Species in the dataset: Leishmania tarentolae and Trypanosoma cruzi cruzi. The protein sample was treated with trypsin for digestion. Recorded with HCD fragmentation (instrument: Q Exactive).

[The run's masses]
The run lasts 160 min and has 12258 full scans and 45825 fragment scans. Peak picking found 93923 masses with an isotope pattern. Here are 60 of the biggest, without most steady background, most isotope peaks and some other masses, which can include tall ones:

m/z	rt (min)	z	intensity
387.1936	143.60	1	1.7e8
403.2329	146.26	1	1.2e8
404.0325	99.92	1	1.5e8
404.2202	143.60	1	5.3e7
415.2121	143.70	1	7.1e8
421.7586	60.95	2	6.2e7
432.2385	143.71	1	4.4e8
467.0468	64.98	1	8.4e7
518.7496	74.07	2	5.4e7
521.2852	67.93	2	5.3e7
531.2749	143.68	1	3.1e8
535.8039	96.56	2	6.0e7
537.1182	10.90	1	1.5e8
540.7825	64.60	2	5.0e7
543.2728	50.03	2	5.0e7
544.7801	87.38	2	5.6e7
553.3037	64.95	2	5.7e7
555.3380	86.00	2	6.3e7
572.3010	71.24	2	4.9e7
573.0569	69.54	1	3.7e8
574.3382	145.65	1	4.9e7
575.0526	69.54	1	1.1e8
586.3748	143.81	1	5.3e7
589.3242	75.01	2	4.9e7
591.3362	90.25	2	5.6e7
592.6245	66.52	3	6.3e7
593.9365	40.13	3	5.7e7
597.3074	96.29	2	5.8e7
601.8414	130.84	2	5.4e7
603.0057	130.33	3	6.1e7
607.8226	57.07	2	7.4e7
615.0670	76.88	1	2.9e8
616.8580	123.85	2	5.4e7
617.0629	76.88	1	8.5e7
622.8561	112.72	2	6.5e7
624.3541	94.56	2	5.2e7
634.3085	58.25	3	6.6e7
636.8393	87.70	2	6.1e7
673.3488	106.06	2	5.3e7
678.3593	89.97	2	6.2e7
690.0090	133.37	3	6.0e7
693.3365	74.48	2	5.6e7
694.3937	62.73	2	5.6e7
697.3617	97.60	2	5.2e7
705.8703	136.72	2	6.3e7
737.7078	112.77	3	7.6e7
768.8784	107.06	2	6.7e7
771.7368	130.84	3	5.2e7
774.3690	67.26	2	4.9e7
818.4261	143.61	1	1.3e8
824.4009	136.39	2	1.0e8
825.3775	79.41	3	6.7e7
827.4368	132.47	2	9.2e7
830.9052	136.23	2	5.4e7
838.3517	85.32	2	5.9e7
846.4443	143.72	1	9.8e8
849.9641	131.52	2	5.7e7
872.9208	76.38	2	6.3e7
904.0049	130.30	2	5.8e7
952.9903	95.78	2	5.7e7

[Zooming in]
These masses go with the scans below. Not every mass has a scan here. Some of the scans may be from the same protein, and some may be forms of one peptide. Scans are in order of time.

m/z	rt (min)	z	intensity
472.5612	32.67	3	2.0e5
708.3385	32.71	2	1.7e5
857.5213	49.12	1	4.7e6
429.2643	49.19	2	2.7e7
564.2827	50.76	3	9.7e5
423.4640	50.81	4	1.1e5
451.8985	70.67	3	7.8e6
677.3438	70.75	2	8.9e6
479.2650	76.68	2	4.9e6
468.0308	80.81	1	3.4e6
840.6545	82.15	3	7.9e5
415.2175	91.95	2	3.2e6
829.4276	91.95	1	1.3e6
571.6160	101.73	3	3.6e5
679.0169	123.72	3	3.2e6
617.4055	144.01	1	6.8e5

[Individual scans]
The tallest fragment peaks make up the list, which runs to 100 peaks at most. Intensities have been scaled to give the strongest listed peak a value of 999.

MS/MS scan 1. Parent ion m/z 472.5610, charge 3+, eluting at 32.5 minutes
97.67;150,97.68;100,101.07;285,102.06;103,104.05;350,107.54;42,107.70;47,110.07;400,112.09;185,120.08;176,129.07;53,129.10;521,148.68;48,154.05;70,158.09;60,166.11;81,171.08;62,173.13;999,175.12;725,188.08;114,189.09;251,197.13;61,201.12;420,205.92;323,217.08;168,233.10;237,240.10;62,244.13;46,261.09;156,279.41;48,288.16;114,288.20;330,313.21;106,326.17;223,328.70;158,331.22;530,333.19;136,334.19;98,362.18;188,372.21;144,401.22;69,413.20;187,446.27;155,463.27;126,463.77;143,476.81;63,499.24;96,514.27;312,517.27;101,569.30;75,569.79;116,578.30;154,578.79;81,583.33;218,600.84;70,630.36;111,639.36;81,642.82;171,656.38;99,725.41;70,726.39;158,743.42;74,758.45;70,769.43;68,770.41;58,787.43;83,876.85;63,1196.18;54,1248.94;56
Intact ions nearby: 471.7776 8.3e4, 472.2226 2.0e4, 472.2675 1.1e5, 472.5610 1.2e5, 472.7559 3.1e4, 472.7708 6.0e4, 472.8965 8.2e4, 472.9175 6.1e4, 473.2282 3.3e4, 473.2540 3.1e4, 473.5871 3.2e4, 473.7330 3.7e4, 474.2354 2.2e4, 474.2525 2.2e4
Top candidate: MEQPEAARAQER (good)
Marked peaks:
| m/z | ion |
|---|---|
| 175.12 | y1 +R |
| 401.22 | y7(2+) |
| 514.27 | y9(2+) +PE |
| 578.30 | y10(2+) +Q |
| 642.82 | y11(2+) +E |
| 261.09 | b2 +ME |
| 158.09 | y1-NH3 |
| 569.30 | y10-H2O(2+) |
| 569.79 | y10-NH3(2+) |
| 233.10 | a2 |
| 101.07 | immonium Q |
| 102.06 | immonium E |
| 104.05 | immonium M |
| 112.09 | immonium R-NH3 |

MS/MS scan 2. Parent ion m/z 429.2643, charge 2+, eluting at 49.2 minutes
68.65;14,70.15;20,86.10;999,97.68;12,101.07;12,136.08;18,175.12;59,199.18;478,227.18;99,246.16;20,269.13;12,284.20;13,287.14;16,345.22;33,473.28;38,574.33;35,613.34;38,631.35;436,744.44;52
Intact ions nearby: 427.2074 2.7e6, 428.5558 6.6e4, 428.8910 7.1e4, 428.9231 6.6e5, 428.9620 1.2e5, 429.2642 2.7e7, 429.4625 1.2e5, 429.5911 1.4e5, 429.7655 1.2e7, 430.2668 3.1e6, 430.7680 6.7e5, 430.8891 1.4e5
Top candidate: LLGTQVAR (firm)
Marked peaks:
| m/z | ion |
|---|---|
| 175.12 | y1 +R |
| 246.16 | y2 +A |
| 345.22 | y3 +V |
| 473.28 | y4 +Q |
| 574.33 | y5 +T |
| 631.35 | y6 +G |
| 744.44 | y7 +L |
| 227.18 | b2 +LL |
| 284.20 | b3 +G |
| 613.34 | y6-H2O |
| 199.18 | a2 |
| 269.13 | internal GTQ-H2O |
| 287.14 | internal GTQ |
| 86.10 | immonium L/I |
| 101.07 | immonium Q |

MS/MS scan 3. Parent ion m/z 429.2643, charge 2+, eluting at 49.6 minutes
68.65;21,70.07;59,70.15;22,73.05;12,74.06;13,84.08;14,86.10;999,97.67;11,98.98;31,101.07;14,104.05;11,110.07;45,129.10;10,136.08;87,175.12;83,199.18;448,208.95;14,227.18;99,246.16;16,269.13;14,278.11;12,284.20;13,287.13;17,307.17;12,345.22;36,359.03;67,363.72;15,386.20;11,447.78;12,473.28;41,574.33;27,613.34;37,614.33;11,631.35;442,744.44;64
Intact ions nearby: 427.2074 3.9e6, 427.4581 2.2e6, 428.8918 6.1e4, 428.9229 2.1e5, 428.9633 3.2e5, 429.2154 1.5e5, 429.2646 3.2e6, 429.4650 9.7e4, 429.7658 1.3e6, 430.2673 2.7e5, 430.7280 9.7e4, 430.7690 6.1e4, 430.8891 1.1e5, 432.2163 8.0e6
The same precursor as scan 2 and at about the same time. The peaks in common include that scan's b3, y1, y2, y3, y4, y5, y6 and y7.
Top candidate: LLGTQVAR (firm)
Marked peaks:
| m/z | ion |
|---|---|
| 175.12 | y1 +R |
| 246.16 | y2 +A |
| 345.22 | y3 +V |
| 473.28 | y4 +Q |
| 574.33 | y5 +T |
| 631.35 | y6 +G |
| 744.44 | y7 +L |
| 227.18 | b2 +LL |
| 284.20 | b3 +G |
| 613.34 | y6-H2O |
| 307.17 | y6-H2O(2+) |
| 363.72 | y7-H2O(2+) |
| 199.18 | a2 |
| 269.13 | internal GTQ-H2O |
| 287.13 | internal GTQ |
| 386.20 | internal GTQV |
| 74.06 | immonium T |
| 86.10 | immonium L/I |
| 101.07 | immonium Q |

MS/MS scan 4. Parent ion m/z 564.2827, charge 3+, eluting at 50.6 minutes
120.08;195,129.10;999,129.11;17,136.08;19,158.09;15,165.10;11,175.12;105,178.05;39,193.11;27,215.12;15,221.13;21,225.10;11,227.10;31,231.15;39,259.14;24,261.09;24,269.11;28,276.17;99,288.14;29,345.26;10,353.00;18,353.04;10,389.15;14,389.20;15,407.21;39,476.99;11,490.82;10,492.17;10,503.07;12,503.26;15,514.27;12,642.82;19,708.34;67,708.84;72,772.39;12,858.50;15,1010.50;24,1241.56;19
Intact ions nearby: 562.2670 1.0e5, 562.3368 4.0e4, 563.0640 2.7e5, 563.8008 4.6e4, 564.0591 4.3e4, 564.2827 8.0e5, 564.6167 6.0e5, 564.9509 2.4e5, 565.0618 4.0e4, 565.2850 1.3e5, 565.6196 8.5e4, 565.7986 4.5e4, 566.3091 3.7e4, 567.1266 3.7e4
Relative to scan 1, the neutral mass is about 275.17 Da heavier. Shared peaks include scan 1's y1, y9(2+) and y11(2+).
Top candidate: FKMEQPEAARAQER (good)
Marked peaks:
| m/z | ion |
|---|---|
| 175.12 | y1 +R |
| 503.26 | y4 +AQE |
| 514.27 | y9(2+) |
| 642.82 | y11(2+) +EQ |
| 708.34 | y12(2+) +M |
| 772.39 | y13(2+) +K |
| 276.17 | b2 +FK |
| 407.21 | b3 +M |
| 158.09 | y1-NH3 |
| 1010.50 | y9-NH3 |
| 259.14 | b2-NH3 |
| 389.20 | b3-H2O |
| 389.15 | internal MEQ |
| 120.08 | immonium F |
| 708.84 | y12(2+)+i |

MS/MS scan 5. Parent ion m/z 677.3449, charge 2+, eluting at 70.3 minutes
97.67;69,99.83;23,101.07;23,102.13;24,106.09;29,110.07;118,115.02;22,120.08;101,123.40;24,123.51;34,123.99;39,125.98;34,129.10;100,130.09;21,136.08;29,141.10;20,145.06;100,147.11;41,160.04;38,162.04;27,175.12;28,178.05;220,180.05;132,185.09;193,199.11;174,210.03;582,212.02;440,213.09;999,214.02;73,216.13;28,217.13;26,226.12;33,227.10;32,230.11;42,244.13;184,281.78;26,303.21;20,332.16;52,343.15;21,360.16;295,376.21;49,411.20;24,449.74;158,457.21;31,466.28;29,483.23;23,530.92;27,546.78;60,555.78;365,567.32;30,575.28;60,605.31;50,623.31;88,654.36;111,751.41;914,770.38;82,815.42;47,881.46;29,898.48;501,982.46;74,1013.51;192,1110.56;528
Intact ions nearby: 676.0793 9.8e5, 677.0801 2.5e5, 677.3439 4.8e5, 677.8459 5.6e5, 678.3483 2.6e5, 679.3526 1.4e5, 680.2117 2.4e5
Top candidate: SGVPDFPSTYRK (firm)
Marked peaks:
| m/z | ion |
|---|---|
| 147.11 | y1 +K |
| 303.21 | y2 +R |
| 466.28 | y3 +Y |
| 567.32 | y4 +T |
| 654.36 | y5 +S |
| 751.41 | y6 +P |
| 376.21 | y6(2+) |
| 898.48 | y7 +F |
| 449.74 | y7(2+) |
| 1013.51 | y8 +D |
| 1110.56 | y9 +P |
| 555.78 | y9(2+) |
| 145.06 | b2 +SG |
| 244.13 | b3 +V |
| 129.10 | y1-H2O |
| 130.09 | y1-NH3 |
| 881.46 | y7-NH3 |
| 546.78 | y9-H2O(2+) |
| 226.12 | b3-H2O |
| 216.13 | a3 |
| 185.09 | internal PS |
| 213.09 | internal PD |
| 360.16 | internal PDF |
| 457.21 | internal PDFP |
| 120.08 | immonium F |
| 136.08 | immonium Y |

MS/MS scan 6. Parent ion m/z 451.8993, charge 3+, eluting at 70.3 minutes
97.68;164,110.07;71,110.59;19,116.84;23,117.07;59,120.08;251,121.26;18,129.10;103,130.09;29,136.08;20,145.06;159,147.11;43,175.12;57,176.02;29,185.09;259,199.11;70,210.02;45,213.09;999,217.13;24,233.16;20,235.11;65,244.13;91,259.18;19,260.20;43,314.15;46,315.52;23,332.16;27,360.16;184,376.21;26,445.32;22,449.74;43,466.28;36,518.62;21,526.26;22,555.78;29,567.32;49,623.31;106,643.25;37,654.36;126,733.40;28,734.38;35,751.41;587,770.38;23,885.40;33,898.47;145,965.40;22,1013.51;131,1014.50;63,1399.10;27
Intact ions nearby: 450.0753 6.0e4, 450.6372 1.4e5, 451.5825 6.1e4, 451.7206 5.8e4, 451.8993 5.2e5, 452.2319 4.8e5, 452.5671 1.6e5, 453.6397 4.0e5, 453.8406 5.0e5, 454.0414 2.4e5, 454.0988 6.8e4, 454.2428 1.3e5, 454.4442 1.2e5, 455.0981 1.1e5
Same neutral mass as scan 5, in a different charge state and at about the same time. Shared peaks include scan 5's y4, y5, y6, y6(2+), y7, y7(2+), y8 and y9(2+).
Top candidate: SGVPDFPSTYRK (firm)
Marked peaks:
| m/z | ion |
|---|---|
| 147.11 | y1 +K |
| 466.28 | y3 +YR |
| 567.32 | y4 +T |
| 654.36 | y5 +S |
| 751.41 | y6 +P |
| 376.21 | y6(2+) |
| 898.47 | y7 +F |
| 449.74 | y7(2+) |
| 1013.51 | y8 +D |
| 555.78 | y9(2+) +P |
| 145.06 | b2 +SG |
| 244.13 | b3 +V |
| 129.10 | y1-H2O |
| 130.09 | y1-NH3 |
| 733.40 | y6-H2O |
| 734.38 | y6-NH3 |
| 117.07 | a2 |
| 185.09 | internal PS |
| 213.09 | internal PD |
| 314.15 | internal FPS-H2O |
| 332.16 | internal FPS |
| 360.16 | internal PDF |
| 120.08 | immonium F |
| 136.08 | immonium Y |

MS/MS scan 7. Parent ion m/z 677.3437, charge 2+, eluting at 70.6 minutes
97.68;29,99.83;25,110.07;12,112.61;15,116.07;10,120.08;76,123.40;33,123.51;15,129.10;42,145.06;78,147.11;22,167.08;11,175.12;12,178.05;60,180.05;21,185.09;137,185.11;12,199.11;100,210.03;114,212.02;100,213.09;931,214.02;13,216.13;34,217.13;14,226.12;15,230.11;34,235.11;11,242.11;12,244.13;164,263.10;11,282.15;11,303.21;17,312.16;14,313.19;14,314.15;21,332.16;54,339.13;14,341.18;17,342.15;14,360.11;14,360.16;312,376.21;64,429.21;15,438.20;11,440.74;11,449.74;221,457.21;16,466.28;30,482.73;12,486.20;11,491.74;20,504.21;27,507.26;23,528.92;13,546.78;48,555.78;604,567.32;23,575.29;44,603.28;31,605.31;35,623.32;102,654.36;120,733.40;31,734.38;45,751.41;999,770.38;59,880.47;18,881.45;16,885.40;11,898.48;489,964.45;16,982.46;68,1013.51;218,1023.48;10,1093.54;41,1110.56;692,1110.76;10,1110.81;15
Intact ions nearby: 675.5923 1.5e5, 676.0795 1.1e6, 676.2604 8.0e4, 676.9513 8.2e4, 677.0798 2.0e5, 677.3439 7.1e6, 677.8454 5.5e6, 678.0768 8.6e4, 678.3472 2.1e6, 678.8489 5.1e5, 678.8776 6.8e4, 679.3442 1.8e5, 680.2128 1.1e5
Same precursor as scan 5 and at about the same time. The peaks in common include that scan's y5, y6, y6(2+), y7, y7(2+), y8, y9 and y9(2+).
Top candidate: SGVPDFPSTYRK (firm)
Marked peaks:
| m/z | ion |
|---|---|
| 147.11 | y1 +K |
| 303.21 | y2 +R |
| 466.28 | y3 +Y |
| 567.32 | y4 +T |
| 654.36 | y5 +S |
| 751.41 | y6 +P |
| 376.21 | y6(2+) |
| 898.48 | y7 +F |
| 449.74 | y7(2+) |
| 1013.51 | y8 +D |
| 507.26 | y8(2+) |
| 1110.56 | y9 +P |
| 555.78 | y9(2+) |
| 605.31 | y10(2+) +V |
| 145.06 | b2 +SG |
| 244.13 | b3 +V |
| 341.18 | b4 +P |
| 603.28 | b6 +DF |
| 129.10 | y1-H2O |
| 733.40 | y6-H2O |
| 734.38 | y6-NH3 |
| 880.47 | y7-H2O |
| 881.45 | y7-NH3 |
| 440.74 | y7-H2O(2+) |
| 1093.54 | y9-NH3 |
| 546.78 | y9-H2O(2+) |
| 226.12 | b3-H2O |
| 438.20 | b5-H2O |
| 216.13 | a3 |
| 313.19 | a4 |
| 575.29 | a6 |
| 167.08 | internal PS-H2O |
| 185.09 | internal PS |
| 213.09 | internal PD |
| 235.11 | internal DF-CO |
| 263.10 | internal DF |
| 312.16 | internal VPD |
| 314.15 | internal FPS-H2O |
| 332.16 | internal FPS |
| 360.16 | internal PDF |
| 457.21 | internal PDFP |
| 120.08 | immonium F |

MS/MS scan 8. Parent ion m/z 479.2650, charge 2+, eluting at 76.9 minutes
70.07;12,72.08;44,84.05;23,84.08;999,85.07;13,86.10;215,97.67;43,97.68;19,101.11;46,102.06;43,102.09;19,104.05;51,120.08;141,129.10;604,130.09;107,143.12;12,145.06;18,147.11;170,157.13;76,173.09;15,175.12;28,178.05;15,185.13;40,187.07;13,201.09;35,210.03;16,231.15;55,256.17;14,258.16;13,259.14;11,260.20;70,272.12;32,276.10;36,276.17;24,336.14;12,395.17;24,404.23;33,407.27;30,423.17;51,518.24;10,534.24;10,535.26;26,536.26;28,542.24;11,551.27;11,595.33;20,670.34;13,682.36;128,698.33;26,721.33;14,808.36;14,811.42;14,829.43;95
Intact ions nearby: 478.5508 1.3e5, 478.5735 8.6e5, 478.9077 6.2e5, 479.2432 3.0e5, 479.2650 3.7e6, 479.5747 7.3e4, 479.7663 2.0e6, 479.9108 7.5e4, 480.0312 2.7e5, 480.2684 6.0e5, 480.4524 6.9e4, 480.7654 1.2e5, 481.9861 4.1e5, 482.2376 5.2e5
Top candidate: KFSGMFLK (firm)
Marked peaks:
| m/z | ion |
|---|---|
| 147.11 | y1 +K |
| 260.20 | y2 +L |
| 407.27 | y3 +F |
| 595.33 | y5 +GM |
| 682.36 | y6 +S |
| 829.43 | y7 +F |
| 276.17 | b2 +KF |
| 551.27 | b5 +SGM |
| 698.33 | b6 +F |
| 811.42 | b7 +L |
| 129.10 | y1-H2O |
| 130.09 | y1-NH3 |
| 258.16 | b2-H2O |
| 259.14 | b2-NH3 |
| 534.24 | b5-NH3 |
| 101.11 | a1 |
| 670.34 | a6 |
| 276.10 | internal SGM |
| 336.14 | internal GMF |
| 423.17 | internal FSGM |
| 84.08 | immonium K-NH3 |
| 86.10 | immonium L/I |
| 104.05 | immonium M |
| 120.08 | immonium F |
Further peaks fit a co-eluting peptide: ALAEAVASGEMTQR [z=3] - y1 175.12, b2 185.13, b3 256.17, y3 404.23, y4 535.26, y6 721.33, y7 808.36

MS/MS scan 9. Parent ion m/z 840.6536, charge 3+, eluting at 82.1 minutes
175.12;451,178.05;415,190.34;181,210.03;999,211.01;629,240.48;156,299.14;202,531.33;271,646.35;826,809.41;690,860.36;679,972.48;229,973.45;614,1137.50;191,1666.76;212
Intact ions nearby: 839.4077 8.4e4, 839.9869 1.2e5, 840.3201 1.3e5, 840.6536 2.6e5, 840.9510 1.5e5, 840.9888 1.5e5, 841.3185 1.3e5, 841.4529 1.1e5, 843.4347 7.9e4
Top candidate: no peptide assigned

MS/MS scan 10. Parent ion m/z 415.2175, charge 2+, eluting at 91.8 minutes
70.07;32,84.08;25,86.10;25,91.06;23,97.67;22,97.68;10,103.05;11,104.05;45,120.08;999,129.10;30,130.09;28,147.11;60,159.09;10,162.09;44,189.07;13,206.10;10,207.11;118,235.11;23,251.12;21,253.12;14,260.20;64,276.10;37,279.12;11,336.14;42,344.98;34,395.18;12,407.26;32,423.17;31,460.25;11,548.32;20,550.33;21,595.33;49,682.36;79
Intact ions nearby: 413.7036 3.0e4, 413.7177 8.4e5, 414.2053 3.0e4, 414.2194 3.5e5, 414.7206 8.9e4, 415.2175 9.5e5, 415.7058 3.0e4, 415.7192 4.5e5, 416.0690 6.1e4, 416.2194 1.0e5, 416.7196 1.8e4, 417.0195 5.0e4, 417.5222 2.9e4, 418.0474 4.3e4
Relative to scan 8, this peptide measures about 128.10 Da lighter. Shared peaks include scan 8's y1, y2, y3, y5 and y6. Shifted by that mass: scan 8's b5 to 423.17 (b4 here).
Top candidate: FSGMFLK (firm)
Marked peaks:
| m/z | ion |
|---|---|
| 147.11 | y1 +K |
| 260.20 | y2 +L |
| 407.26 | y3 +F |
| 595.33 | y5 +GM |
| 682.36 | y6 +S |
| 235.11 | b2 +FS |
| 423.17 | b4 +GM |
| 129.10 | y1-H2O |
| 130.09 | y1-NH3 |
| 207.11 | a2 |
| 395.18 | a4 |
| 189.07 | internal GM |
| 251.12 | internal MF-CO |
| 276.10 | internal SGM |
| 279.12 | internal MF |
| 336.14 | internal GMF |
| 84.08 | immonium K-NH3 |
| 86.10 | immonium L/I |
| 104.05 | immonium M |
| 120.08 | immonium F |

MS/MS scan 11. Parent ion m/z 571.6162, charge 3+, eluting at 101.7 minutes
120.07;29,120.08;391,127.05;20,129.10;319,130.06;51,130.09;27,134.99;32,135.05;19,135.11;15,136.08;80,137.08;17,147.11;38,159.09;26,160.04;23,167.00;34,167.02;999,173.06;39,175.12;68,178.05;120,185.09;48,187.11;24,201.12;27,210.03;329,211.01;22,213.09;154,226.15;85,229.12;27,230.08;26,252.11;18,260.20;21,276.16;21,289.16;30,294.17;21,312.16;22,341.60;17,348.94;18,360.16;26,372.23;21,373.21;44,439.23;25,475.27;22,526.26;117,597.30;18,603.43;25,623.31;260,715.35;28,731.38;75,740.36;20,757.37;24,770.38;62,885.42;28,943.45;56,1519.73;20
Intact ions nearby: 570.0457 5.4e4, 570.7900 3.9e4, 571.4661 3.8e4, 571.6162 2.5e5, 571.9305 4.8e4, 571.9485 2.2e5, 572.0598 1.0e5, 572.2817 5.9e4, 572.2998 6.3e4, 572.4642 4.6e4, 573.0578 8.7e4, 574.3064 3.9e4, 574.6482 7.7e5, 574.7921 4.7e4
Top candidate: LDMKSGVPDFPSTYR (firm)
Marked peaks:
| m/z | ion |
|---|---|
| 175.12 | y1 +R |
| 439.23 | y3 +TY |
| 526.26 | y4 +S |
| 623.31 | y5 +P |
| 770.38 | y6 +F |
| 229.12 | b2 +LD |
| 360.16 | b3 +M |
| 731.38 | b7 |
| 943.45 | b9 +PD |
| 201.12 | a2 |
| 312.16 | internal VPD |
| 372.23 | internal KSGV |
| 120.08 | immonium F |
| 136.08 | immonium Y |
| 137.08 | immonium Y+i |

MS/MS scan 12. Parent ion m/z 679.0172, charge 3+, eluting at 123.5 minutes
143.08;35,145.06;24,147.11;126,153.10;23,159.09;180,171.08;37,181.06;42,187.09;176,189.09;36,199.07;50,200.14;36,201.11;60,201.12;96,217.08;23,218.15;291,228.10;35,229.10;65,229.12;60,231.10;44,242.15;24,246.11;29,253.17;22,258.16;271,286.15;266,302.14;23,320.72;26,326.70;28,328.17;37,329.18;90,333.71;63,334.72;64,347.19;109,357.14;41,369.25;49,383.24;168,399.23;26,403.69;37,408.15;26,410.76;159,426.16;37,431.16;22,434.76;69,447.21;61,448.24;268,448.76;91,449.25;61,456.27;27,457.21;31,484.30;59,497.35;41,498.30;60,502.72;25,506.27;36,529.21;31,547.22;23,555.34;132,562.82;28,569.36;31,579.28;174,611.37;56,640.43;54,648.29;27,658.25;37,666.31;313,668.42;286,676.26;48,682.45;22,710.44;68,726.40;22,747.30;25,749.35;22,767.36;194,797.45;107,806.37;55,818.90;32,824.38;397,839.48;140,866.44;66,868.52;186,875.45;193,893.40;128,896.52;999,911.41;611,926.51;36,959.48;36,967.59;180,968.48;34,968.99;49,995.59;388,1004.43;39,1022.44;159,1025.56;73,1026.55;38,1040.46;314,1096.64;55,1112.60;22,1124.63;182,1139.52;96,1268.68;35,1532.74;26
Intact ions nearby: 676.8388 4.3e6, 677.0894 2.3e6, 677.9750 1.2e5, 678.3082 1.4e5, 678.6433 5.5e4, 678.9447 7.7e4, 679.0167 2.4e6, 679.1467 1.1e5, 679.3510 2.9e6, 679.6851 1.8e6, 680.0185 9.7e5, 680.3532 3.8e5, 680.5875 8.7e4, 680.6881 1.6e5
Top candidate: unidentified

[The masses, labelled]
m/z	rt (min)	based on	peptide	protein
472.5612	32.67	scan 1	MEQPEAARAQER	Uncharacterized protein (A0A640KEI6)
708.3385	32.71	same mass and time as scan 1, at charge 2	MEQPEAARAQER	Uncharacterized protein (A0A640KEI6)
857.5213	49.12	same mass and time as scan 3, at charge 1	LLGTQVAR	Uncharacterized protein (A0A640KEI6)
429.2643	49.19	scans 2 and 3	LLGTQVAR	Uncharacterized protein (A0A640KEI6)
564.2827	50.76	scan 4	FKMEQPEAARAQER	Uncharacterized protein (A0A640KEI6)
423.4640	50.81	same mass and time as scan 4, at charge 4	FKMEQPEAARAQER	Uncharacterized protein (A0A640KEI6)
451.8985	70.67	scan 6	SGVPDFPSTYRK	Uncharacterized protein (A0A640KEI6)
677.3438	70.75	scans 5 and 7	SGVPDFPSTYRK	Uncharacterized protein (A0A640KEI6)
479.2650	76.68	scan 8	KFSGMFLK	Uncharacterized protein (A0A640KEI6)
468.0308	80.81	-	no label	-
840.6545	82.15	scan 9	no label	-
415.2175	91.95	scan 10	FSGMFLK	Uncharacterized protein (A0A640KEI6)
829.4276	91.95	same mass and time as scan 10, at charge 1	FSGMFLK	Uncharacterized protein (A0A640KEI6)
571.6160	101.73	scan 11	LDMKSGVPDFPSTYR	Uncharacterized protein (A0A640KEI6)
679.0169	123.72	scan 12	no label	-
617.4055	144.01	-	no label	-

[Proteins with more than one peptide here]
- Scans 1, 2, 3, 4, 5, 6, 7, 8, 10 and 11: 7 peptides of Uncharacterized protein (LtaPh_2005600, A0A640KEI6). These scans cover residues 370-383 and 389-420 of its 429 residues.